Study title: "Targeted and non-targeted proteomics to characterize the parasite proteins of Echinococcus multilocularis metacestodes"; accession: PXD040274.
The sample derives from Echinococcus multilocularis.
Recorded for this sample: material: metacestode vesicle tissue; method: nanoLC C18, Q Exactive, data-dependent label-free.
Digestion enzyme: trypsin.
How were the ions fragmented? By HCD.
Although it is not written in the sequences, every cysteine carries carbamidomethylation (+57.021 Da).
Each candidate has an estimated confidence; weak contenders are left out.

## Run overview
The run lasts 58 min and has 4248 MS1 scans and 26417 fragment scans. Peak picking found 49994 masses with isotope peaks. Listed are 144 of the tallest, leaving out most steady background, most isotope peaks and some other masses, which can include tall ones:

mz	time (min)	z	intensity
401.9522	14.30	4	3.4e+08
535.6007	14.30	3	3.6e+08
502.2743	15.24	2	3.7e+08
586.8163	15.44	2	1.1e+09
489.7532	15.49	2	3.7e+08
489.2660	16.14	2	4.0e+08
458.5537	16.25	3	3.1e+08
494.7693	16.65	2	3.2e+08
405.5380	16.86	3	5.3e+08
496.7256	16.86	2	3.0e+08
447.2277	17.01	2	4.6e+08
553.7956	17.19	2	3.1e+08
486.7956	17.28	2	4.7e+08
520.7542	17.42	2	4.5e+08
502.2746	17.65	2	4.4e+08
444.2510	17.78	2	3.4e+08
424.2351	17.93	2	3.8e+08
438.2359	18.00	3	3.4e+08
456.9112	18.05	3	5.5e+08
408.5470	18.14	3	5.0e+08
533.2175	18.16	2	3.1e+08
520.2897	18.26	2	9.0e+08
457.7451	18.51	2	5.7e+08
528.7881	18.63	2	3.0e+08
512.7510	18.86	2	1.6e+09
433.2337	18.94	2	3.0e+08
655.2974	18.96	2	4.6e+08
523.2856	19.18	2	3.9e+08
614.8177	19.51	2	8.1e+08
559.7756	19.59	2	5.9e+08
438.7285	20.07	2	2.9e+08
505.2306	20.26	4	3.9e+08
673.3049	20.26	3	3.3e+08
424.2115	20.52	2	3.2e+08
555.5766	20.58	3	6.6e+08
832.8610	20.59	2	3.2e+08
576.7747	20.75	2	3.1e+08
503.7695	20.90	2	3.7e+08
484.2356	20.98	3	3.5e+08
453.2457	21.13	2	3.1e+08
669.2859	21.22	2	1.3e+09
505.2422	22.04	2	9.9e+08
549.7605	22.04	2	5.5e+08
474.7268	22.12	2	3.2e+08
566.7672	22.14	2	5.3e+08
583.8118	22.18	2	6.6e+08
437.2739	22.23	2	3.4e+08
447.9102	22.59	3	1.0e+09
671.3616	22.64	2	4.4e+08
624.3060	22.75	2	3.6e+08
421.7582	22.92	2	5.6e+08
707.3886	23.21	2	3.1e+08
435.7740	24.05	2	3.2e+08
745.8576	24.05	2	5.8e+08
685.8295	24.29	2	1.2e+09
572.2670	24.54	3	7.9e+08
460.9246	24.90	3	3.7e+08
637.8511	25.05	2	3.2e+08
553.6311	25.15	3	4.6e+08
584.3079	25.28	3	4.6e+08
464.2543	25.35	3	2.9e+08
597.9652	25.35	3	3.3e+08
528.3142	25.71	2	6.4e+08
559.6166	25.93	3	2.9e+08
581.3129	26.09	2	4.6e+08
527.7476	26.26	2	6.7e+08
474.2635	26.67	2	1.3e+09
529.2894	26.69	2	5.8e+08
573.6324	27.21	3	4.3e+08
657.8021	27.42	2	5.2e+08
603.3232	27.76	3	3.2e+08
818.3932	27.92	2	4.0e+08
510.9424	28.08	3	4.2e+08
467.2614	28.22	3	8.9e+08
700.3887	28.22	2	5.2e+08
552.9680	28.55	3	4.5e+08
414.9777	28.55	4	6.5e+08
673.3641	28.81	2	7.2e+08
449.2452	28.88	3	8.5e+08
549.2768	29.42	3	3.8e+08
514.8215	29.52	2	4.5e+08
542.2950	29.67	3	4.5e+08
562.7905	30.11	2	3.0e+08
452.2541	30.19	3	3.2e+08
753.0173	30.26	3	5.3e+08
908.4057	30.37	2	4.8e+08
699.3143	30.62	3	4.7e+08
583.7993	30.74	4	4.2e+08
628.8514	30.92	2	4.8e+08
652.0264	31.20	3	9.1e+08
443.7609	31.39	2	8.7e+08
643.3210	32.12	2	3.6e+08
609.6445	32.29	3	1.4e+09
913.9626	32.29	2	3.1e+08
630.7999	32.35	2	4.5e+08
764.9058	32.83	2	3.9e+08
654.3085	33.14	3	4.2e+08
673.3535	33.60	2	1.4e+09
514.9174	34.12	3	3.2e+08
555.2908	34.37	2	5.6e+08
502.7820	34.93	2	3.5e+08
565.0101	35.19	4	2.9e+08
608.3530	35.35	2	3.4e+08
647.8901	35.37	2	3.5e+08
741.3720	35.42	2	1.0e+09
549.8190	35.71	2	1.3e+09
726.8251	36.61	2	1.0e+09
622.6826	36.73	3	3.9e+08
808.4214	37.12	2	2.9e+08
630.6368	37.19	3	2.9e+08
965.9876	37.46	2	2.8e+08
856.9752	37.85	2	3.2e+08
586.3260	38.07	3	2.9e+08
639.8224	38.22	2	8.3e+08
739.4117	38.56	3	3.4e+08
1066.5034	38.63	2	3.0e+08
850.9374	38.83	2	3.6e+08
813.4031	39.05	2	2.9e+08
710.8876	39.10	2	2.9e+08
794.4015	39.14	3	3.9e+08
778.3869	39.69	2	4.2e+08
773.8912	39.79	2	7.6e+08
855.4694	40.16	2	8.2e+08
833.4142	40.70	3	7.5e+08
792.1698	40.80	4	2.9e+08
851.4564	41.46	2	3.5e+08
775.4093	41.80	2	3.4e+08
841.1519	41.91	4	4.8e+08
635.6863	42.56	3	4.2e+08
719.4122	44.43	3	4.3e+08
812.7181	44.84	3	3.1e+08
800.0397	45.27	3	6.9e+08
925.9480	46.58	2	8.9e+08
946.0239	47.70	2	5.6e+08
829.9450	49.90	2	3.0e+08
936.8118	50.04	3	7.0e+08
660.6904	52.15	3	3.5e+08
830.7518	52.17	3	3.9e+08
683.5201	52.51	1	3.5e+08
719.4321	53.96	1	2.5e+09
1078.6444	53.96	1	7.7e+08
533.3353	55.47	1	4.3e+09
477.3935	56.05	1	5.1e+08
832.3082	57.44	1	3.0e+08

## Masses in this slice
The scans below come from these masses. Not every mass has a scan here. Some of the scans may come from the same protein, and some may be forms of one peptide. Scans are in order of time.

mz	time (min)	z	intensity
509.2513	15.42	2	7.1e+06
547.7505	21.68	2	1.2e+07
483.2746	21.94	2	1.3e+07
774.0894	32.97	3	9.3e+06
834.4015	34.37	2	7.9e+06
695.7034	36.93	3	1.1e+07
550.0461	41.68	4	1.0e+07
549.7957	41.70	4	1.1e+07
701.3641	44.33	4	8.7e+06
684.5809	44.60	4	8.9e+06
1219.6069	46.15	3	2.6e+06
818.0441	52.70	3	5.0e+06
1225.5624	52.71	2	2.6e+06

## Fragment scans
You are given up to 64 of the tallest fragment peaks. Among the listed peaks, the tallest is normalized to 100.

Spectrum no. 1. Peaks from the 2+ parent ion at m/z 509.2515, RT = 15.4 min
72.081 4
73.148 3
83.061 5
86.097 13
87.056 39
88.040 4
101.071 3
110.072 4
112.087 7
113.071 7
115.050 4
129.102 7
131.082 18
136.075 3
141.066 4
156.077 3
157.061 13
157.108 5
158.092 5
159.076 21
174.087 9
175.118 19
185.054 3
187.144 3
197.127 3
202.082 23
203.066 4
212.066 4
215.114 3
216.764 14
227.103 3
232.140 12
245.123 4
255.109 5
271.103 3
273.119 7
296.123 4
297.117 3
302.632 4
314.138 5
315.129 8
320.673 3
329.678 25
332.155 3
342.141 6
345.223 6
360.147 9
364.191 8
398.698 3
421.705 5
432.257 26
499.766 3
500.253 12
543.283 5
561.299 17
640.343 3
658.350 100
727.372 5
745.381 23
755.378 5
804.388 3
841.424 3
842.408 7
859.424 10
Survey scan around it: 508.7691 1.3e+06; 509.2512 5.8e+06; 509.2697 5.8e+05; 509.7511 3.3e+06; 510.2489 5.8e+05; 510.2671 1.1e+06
Candidate: ASNSPESIGR
Estimated confidence: 99%
Next best: -
Interpreted peaks: {"86.097": "immonium L/I", "87.056": "immonium N", "112.087": "immonium R-NH3", "131.082": "a2", "141.066": "b2-H2O", "157.108": "y1-H2O", "158.092": "y1-NH3", "159.076": "b2", "174.087": "internal SN-CO", "175.118": "y1", "202.082": "internal SN", "215.114": "y2-NH3", "227.103": "internal PE", "232.140": "y2", "245.123": "a3", "255.109": "b3-H2O", "273.119": "b3", "320.673": "y6-H2O²⁺", "329.678": "y6²⁺", "332.155": "a4", "342.141": "b4-H2O", "345.223": "y3", "360.147": "b4", "364.191": "y7-H2O²⁺", "421.705": "y8-NH3²⁺", "432.257": "y4", "543.283": "y5-H2O", "561.299": "y5", "640.343": "y6-H2O", "658.350": "y6", "727.372": "y7-H2O", "745.381": "y7", "859.424": "y8"}

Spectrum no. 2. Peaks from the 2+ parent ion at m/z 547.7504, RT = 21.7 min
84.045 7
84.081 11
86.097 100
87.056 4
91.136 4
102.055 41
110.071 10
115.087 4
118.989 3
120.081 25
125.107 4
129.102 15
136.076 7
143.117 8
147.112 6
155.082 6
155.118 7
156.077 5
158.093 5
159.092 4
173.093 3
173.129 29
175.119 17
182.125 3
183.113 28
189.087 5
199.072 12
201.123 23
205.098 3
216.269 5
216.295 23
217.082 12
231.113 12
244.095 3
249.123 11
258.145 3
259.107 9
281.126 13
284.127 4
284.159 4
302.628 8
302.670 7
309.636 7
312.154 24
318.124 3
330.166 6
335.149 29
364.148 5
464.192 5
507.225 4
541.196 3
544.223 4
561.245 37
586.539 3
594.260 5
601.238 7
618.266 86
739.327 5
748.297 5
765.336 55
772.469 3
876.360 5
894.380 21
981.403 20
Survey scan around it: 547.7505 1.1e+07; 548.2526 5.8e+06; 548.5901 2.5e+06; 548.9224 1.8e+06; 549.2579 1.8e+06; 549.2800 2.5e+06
Candidate: LSEFGPECR
Estimated confidence: 99%
Next best: -
Interpreted peaks: {"84.045": "immonium E-H2O", "86.097": "immonium L/I", "102.055": "immonium E", "120.081": "immonium F", "155.082": "internal GP", "158.093": "y1-NH3", "173.129": "a2", "175.119": "y1", "183.113": "b2-H2O", "189.087": "internal SE-CO", "199.072": "internal SE-H2O", "201.123": "b2", "205.098": "internal FG", "217.082": "internal SE", "281.126": "y4²⁺", "309.636": "y5²⁺", "312.154": "b3-H2O", "318.124": "y2-NH3", "330.166": "b3", "335.149": "y2", "364.148": "internal SEF", "464.192": "y3", "544.223": "y4-NH3", "561.245": "y4", "601.238": "y5-NH3", "618.266": "y5", "765.336": "y6", "876.360": "y7-H2O", "894.380": "y7", "981.403": "y8"}

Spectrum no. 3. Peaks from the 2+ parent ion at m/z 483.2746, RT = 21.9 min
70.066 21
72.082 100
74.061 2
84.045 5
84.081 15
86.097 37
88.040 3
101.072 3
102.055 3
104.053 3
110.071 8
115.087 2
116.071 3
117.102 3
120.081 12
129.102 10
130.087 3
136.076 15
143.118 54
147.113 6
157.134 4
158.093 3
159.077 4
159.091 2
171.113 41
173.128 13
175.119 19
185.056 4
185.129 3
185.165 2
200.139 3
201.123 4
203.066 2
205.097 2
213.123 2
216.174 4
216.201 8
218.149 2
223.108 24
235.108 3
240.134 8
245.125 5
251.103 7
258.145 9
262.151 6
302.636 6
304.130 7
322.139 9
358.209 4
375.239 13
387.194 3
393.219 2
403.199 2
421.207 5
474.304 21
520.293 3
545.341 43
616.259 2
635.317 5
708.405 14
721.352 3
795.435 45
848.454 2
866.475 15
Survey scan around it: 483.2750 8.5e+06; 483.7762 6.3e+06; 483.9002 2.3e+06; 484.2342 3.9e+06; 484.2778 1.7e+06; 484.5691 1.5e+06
Candidate: VASYAVISR
Estimated confidence: 99%
Next best: -
Interpreted peaks: {"72.082": "immonium V", "86.097": "immonium L/I", "136.076": "immonium Y", "143.118": "a2", "158.093": "y1-NH3", "159.077": "internal AS", "171.113": "b2", "173.128": "internal IS-CO", "175.119": "y1", "201.123": "internal IS", "223.108": "internal SY-CO", "235.108": "internal YA", "240.134": "b3-H2O", "245.125": "y2-NH3", "251.103": "internal SY", "258.145": "b3", "262.151": "y2", "304.130": "internal ASY-H2O", "322.139": "internal ASY", "358.209": "y3-NH3", "375.239": "y3", "403.199": "b4-H2O", "421.207": "b4", "474.304": "y4", "545.341": "y5", "708.405": "y6", "795.435": "y7", "866.475": "y8"}

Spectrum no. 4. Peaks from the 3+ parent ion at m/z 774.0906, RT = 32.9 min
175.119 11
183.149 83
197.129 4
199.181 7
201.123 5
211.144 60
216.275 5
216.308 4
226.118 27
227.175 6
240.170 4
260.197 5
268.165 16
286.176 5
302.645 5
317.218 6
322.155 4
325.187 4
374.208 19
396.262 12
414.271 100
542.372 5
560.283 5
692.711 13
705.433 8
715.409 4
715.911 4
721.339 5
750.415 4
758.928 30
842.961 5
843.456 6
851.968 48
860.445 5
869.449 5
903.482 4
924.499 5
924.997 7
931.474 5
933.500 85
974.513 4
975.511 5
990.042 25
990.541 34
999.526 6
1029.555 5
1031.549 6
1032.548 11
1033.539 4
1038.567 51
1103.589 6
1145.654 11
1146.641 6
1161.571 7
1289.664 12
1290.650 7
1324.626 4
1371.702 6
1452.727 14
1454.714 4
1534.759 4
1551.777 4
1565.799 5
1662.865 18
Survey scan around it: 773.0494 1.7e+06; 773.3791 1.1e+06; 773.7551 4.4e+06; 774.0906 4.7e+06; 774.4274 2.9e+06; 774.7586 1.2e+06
Candidate: GSVPLYWSQRPTLEYKPGIK picked at isotope +1
Estimated confidence: 99%
Next best: -
Interpreted peaks: {"183.149": "internal PL-CO", "197.129": "internal VP", "211.144": "internal PL", "226.118": "b3-H2O", "260.197": "y2", "268.165": "internal PGI", "317.218": "y3", "374.208": "internal PLY", "396.262": "y4-H2O", "414.271": "y4", "542.372": "y5", "560.283": "internal PLYW", "692.711": "y17³⁺", "705.433": "y6", "715.409": "y12²⁺", "715.911": "y12²⁺ isotope", "750.415": "y13-NH3²⁺", "758.928": "y13²⁺", "842.961": "y14-H2O²⁺", "843.456": "y14-NH3²⁺", "851.968": "y14²⁺", "924.499": "y15-H2O²⁺", "924.997": "y15-H2O²⁺ isotope", "933.500": "y15²⁺", "990.042": "y16²⁺", "990.541": "y16²⁺ isotope", "1029.555": "y17-H2O²⁺", "1038.567": "y17²⁺", "1145.654": "y10"}

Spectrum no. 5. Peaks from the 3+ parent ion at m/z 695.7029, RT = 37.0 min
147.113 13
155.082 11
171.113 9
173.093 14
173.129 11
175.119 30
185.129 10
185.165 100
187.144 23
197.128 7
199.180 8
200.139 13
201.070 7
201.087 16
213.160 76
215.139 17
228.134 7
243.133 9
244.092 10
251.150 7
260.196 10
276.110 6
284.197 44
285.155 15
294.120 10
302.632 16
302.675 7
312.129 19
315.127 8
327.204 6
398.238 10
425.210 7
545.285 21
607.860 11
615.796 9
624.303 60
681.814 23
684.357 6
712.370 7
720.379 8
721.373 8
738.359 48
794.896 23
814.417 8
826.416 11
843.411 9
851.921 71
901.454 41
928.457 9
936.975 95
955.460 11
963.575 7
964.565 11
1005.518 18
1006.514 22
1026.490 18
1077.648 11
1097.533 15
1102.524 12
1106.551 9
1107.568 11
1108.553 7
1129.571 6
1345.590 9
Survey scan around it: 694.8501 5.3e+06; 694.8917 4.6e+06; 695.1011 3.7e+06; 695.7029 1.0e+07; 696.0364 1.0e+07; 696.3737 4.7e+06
Candidate: VIAVNLLDQTGMERPLCR
Estimated confidence: 99%
Next best: -
Interpreted peaks: {"171.113": "internal AV", "175.119": "y1", "185.129": "internal IA", "185.165": "a2", "200.139": "internal NL-CO", "213.160": "b2", "228.134": "internal NL", "244.092": "internal DQ", "284.197": "b3", "285.155": "internal AVN", "327.204": "internal VNL", "398.238": "internal IAVN", "545.285": "y4", "615.796": "y10-NH3²⁺", "624.303": "y10²⁺", "681.814": "y11²⁺", "684.357": "y5-NH3", "738.359": "y12²⁺", "794.896": "y13²⁺", "843.411": "y14-NH3²⁺", "851.921": "y14²⁺", "901.454": "y15²⁺", "928.457": "y16-NH3²⁺", "936.975": "y16²⁺", "1345.590": "y11-NH3"}

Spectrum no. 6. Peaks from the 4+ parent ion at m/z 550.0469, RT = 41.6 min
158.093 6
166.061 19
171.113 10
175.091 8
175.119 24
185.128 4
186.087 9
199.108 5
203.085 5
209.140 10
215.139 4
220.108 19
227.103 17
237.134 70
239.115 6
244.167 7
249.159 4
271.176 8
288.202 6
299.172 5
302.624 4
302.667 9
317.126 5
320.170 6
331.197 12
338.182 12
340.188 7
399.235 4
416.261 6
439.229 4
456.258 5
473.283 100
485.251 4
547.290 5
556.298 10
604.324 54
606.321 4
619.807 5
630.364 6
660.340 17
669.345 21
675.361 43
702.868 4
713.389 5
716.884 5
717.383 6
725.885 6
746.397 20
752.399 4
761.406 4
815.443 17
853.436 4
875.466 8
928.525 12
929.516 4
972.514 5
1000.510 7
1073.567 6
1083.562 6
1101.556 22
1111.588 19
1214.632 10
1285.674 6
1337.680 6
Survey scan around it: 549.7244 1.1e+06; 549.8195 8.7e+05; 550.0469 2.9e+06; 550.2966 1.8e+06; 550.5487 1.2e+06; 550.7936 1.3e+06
Candidate: VHTFIDRLEPELAAMGQLR picked at isotope +1
Estimated confidence: 99%
Next best: -
Interpreted peaks: {"158.093": "y1-NH3", "175.091": "internal AM-CO", "175.119": "y1", "185.128": "internal LA", "186.087": "internal GQ", "199.108": "internal EP-CO", "203.085": "internal AM", "209.140": "a2", "227.103": "internal EP", "237.134": "b2", "239.115": "internal HT", "271.176": "y2-NH3", "288.202": "y2", "299.172": "internal GQL", "302.667": "y5²⁺", "317.126": "internal MGQ", "320.170": "b3-H2O", "338.182": "b3", "340.188": "internal LEP", "399.235": "y3-NH3", "416.261": "y3", "456.258": "y4-NH3", "473.283": "y4", "485.251": "b4", "547.290": "b9-H2O²⁺", "556.298": "b9²⁺", "604.324": "y5", "660.340": "b11-H2O²⁺", "669.345": "b11²⁺", "675.361": "y6", "716.884": "b12-H2O²⁺", "717.383": "b12-H2O²⁺ isotope", "725.885": "b12²⁺", "746.397": "y7", "752.399": "b13-H2O²⁺", "761.406": "b13²⁺", "853.436": "b15-H2O²⁺", "1111.588": "b9", "1337.680": "b11"}

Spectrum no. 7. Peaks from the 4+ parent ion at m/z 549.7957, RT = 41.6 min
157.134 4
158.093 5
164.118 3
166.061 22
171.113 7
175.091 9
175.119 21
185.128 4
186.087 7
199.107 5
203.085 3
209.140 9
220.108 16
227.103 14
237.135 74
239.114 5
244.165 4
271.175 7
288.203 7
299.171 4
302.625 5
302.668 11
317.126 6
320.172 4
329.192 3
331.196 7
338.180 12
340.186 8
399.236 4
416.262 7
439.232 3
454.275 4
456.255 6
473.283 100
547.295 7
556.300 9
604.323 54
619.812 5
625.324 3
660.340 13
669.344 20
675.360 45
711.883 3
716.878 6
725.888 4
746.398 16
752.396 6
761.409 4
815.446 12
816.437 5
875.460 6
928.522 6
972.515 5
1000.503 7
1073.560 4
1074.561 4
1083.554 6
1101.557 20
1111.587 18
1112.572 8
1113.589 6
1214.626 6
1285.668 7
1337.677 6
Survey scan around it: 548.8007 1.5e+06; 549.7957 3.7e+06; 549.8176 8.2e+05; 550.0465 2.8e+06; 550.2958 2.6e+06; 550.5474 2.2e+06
Candidate: VHTFIDRLEPELAAMGQLR
Estimated confidence: 99%
Next best: -
Interpreted peaks: {"157.134": "internal LA-CO", "158.093": "y1-NH3", "175.091": "internal AM-CO", "175.119": "y1", "185.128": "internal LA", "186.087": "internal GQ", "199.107": "internal EP-CO", "203.085": "internal AM", "209.140": "a2", "227.103": "internal EP", "237.135": "b2", "239.114": "internal HT", "271.175": "y2-NH3", "288.203": "y2", "299.171": "internal GQL", "302.668": "y5²⁺", "317.126": "internal MGQ", "320.172": "b3-H2O", "338.180": "b3", "340.186": "internal LEP", "399.236": "y3-NH3", "416.262": "y3", "456.255": "y4-NH3", "473.283": "y4", "547.295": "b9-H2O²⁺", "556.300": "b9²⁺", "604.323": "y5", "660.340": "b11-H2O²⁺", "669.344": "b11²⁺", "675.360": "y6", "716.878": "b12-H2O²⁺", "725.888": "b12²⁺", "746.398": "y7", "752.396": "b13-H2O²⁺", "761.409": "b13²⁺", "1111.587": "b9", "1214.626": "y11", "1337.677": "b11"}

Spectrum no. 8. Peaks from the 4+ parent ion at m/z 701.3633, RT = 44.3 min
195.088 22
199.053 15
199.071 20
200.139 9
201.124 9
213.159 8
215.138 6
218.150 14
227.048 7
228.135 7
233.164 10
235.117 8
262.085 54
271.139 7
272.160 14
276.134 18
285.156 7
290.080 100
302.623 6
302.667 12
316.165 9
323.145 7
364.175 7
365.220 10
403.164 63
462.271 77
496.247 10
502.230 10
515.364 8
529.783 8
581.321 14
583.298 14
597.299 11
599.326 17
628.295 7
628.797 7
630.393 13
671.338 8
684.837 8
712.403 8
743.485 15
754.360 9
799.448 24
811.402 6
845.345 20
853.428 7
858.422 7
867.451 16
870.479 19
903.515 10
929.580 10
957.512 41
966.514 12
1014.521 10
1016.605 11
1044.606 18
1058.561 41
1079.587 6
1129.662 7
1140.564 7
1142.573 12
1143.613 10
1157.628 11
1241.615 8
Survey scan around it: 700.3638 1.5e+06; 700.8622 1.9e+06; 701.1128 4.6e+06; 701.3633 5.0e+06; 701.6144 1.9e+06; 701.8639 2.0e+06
Candidate: CELVGNLFGHQIFQVTSASLHPFAK picked at isotope +2
Estimated confidence: 99%
Next best: -
Interpreted peaks: {"195.088": "internal GH", "200.139": "y2-H2O", "201.124": "y2-NH3", "213.159": "internal LV", "218.150": "y2", "228.135": "internal NL", "235.117": "internal HP", "262.085": "a2", "271.139": "internal VGN", "272.160": "internal ASL", "276.134": "internal FQ", "285.156": "internal GNL", "290.080": "b2", "316.165": "internal PFA", "323.145": "internal GHQ", "365.220": "y3", "403.164": "b3", "462.271": "y4", "502.230": "b4", "529.783": "y10²⁺", "599.326": "y5", "628.295": "b11²⁺", "628.797": "b11²⁺ isotope", "684.837": "b12²⁺", "712.403": "y6", "799.448": "y7", "870.479": "y8", "957.512": "y9", "1058.561": "y10", "1157.628": "y11"}

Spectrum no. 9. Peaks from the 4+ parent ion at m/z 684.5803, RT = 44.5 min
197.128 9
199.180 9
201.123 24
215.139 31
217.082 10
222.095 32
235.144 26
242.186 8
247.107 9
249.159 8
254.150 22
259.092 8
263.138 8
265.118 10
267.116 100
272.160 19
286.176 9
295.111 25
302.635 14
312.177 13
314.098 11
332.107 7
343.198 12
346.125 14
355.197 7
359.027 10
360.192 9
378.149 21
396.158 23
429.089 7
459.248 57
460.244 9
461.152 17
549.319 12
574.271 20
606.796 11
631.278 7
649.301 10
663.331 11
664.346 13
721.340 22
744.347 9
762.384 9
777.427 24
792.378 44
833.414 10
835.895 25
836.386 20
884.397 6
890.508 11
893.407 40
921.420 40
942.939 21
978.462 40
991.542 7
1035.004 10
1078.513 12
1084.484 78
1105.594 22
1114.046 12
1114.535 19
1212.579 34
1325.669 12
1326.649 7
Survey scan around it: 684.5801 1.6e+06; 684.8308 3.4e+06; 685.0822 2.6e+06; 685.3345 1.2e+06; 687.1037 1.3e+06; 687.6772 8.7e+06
Candidate: MYTLASLAVDSEELKYEAFDFHR
Estimated confidence: 99%
Next best: -
Interpreted peaks: {"197.128": "internal TL-H2O", "201.123": "internal SL", "215.139": "internal TL", "217.082": "internal SE", "242.186": "internal LK", "247.107": "internal YT-H2O", "254.150": "internal LAS-H2O", "259.092": "internal EE", "265.118": "internal YT", "267.116": "a2", "272.160": "internal LAS", "286.176": "internal TLA", "295.111": "b2", "312.177": "y2", "314.098": "internal DSE-H2O", "332.107": "internal DSE", "343.198": "internal ASLA", "346.125": "internal SEE", "378.149": "b3-H2O", "396.158": "b3", "459.248": "y3", "461.152": "internal DSEE", "574.271": "y4", "606.796": "y9²⁺", "649.301": "b6-H2O", "663.331": "y10²⁺", "721.340": "y5", "762.384": "b7-H2O", "792.378": "y6", "833.414": "b8-H2O", "835.895": "y13²⁺", "884.397": "y14-H2O²⁺", "893.407": "y14²⁺", "921.420": "y7", "942.939": "y15²⁺", "978.462": "y16²⁺", "1035.004": "y17²⁺", "1078.513": "y18²⁺", "1084.484": "y8", "1114.046": "y19²⁺", "1212.579": "y9", "1325.669": "y10"}

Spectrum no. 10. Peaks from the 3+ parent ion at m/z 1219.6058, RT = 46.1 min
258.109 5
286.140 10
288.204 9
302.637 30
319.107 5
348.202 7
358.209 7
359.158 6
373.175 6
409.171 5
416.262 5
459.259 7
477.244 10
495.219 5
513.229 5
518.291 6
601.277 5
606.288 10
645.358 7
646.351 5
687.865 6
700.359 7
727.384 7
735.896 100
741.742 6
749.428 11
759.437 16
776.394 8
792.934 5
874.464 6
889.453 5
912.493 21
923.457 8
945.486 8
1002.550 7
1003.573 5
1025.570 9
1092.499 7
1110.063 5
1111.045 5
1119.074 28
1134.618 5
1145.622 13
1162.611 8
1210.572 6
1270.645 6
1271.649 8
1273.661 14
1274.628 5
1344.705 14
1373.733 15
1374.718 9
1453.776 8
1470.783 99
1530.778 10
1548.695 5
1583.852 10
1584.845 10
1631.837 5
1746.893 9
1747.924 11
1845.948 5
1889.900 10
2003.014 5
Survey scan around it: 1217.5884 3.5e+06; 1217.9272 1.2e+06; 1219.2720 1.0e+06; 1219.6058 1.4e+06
Candidate: GLDSSACSANFVETEQLVYLPPNHIYSFVQIR picked at isotope +2
Estimated confidence: 80%
Next best: GLDSSACSANFVETEQ(+0.98)LVYLPPNHIYSFVQIR picked at isotope +1, 5%
Deamidation and a 13C precursor both add about 1 Da.
Interpreted peaks (best match): {"258.109": "internal EQ", "286.140": "b3", "288.204": "y2", "319.107": "internal SAC", "359.158": "internal TEQ", "373.175": "b4", "416.262": "y3", "513.229": "b6-H2O", "727.384": "y12-NH3²⁺", "735.896": "y12²⁺", "749.428": "y6", "912.493": "y7", "1025.570": "y8", "1145.622": "y9-NH3", "1373.733": "y11", "1453.776": "y12-NH3", "1470.783": "y12", "1583.852": "y13", "1584.845": "y13 isotope"}

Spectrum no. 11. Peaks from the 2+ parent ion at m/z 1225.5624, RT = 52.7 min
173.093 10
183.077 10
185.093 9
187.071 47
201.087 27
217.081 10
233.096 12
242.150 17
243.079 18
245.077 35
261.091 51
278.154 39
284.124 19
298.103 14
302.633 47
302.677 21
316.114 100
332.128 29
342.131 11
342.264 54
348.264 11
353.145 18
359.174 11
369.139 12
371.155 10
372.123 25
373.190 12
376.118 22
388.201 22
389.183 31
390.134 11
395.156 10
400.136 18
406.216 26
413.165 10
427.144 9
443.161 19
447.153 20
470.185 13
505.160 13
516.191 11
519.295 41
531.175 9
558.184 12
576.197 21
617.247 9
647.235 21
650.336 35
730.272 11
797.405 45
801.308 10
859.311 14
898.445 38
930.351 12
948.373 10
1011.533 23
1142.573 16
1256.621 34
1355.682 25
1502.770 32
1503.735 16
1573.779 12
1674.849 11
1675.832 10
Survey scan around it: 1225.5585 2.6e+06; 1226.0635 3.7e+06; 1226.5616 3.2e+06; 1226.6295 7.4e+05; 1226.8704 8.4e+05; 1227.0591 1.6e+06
Candidate: ADEMEAETAFVNMLTFMLQMK
Estimated confidence: 99%
Next best: -
Interpreted peaks: {"173.093": "internal TA", "183.077": "internal EA-H2O", "187.071": "b2", "201.087": "internal EA", "217.081": "internal DE-CO", "233.096": "internal EM-CO", "242.150": "internal LQ", "243.079": "internal EM-H2O", "245.077": "internal DE", "261.091": "internal EM", "278.154": "y2", "298.103": "b3-H2O", "316.114": "b3", "332.128": "internal MEA", "359.174": "internal NML", "372.123": "internal EME-H2O", "373.190": "internal MLQ", "376.118": "internal DEM", "388.201": "y3-H2O", "389.183": "y3-NH3", "390.134": "internal EME", "406.216": "y3", "447.153": "b4", "505.160": "internal DEME", "519.295": "y4", "558.184": "b5-H2O", "576.197": "b5", "647.235": "b6", "650.336": "y5", "797.405": "y6", "859.311": "b8-H2O", "898.445": "y7", "930.351": "b9-H2O", "948.373": "b9", "1011.533": "y8", "1142.573": "y9", "1256.621": "y10", "1355.682": "y11", "1502.770": "y12", "1573.779": "y13", "1674.849": "y14"}

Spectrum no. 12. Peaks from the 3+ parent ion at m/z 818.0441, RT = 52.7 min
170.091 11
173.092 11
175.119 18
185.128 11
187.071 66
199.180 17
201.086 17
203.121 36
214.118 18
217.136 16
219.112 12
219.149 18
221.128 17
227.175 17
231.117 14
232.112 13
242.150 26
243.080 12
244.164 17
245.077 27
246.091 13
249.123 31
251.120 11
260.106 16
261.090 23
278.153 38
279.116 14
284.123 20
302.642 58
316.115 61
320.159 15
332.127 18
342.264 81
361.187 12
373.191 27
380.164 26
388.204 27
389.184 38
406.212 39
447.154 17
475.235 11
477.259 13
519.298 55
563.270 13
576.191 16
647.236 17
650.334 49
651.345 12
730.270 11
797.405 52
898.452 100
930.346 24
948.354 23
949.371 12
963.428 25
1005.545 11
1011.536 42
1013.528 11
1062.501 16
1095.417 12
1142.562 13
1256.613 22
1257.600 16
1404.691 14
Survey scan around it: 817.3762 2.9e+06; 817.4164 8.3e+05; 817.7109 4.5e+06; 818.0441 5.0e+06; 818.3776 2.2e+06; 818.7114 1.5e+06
Candidate: ADEMEAETAFVNMLTFMLQMK picked at isotope +2
Estimated confidence: 98%
Next best: -
Interpreted peaks: {"173.092": "internal TA", "187.071": "b2", "201.086": "internal EA", "214.118": "internal VN", "219.112": "internal AF", "221.128": "internal TF-CO", "232.112": "internal QM-CO", "242.150": "internal LQ", "243.080": "internal EM-H2O", "245.077": "internal DE", "246.091": "internal NM", "249.123": "internal TF", "251.120": "internal FM-CO", "260.106": "internal QM", "261.090": "internal EM", "278.153": "y2", "279.116": "internal FM", "316.115": "b3", "320.159": "internal TAF", "332.127": "internal MEA", "361.187": "internal FVN", "373.191": "internal MLQ", "380.164": "internal TFM", "388.204": "y3-H2O", "389.184": "y3-NH3", "406.212": "y3", "447.154": "b4", "519.298": "y4", "563.270": "y9-NH3²⁺", "576.191": "b5", "647.236": "b6", "650.334": "y5", "797.405": "y6", "898.452": "y7", "930.346": "b9-H2O", "948.354": "b9", "1011.536": "y8", "1095.417": "b10", "1142.562": "y9", "1256.613": "y10"}

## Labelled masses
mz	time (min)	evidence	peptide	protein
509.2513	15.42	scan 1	ASNSPESIGR	Phosphatidylinositol-3-phosphatase SAC1 (A0A068YNK7)
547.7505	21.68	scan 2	LSEFGPECR	Phosphatidylinositol-3-phosphatase SAC1 (A0A068YNK7)
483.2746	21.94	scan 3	VASYAVISR	Phosphatidylinositol-3-phosphatase SAC1 (A0A068YNK7)
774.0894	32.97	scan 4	GSVPLYWSQRPTLEYKPGIK picked at isotope +1	Phosphatidylinositol-3-phosphatase SAC1 (A0A068YNK7)
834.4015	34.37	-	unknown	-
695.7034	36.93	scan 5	VIAVNLLDQTGMERPLCR	Phosphatidylinositol-3-phosphatase SAC1 (A0A068YNK7)
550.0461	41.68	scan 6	VHTFIDRLEPELAAMGQLR picked at isotope +1	Phosphatidylinositol-3-phosphatase SAC1 (A0A068YNK7)
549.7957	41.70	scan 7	VHTFIDRLEPELAAMGQLR	Phosphatidylinositol-3-phosphatase SAC1 (A0A068YNK7)
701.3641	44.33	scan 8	CELVGNLFGHQIFQVTSASLHPFAK picked at isotope +2	Phosphatidylinositol-3-phosphatase SAC1 (A0A068YNK7)
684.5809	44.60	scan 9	MYTLASLAVDSEELKYEAFDFHR	Phosphatidylinositol-3-phosphatase SAC1 (A0A068YNK7)
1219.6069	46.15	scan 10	GLDSSACSANFVETEQLVYLPPNHIYSFVQIR picked at isotope +2 (uncertain)	Phosphatidylinositol-3-phosphatase SAC1 (A0A068YNK7)
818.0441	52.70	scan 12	ADEMEAETAFVNMLTFMLQMK picked at isotope +2	Phosphatidylinositol-3-phosphatase SAC1 (A0A068YNK7)
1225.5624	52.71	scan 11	ADEMEAETAFVNMLTFMLQMK	Phosphatidylinositol-3-phosphatase SAC1 (A0A068YNK7)

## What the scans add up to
- Scans 1, 2, 3, 4, 5, 6, 7, 8, 9, 10, 11 and 12: 10 peptides of Phosphatidylinositol-3-phosphatase SAC1 (EmuJ_001151400, A0A068YNK7). These scans cover residues 67-91, 98-118, 135-143, 199-217, 231-282, 329-369 and 379-397 of its 626 residues.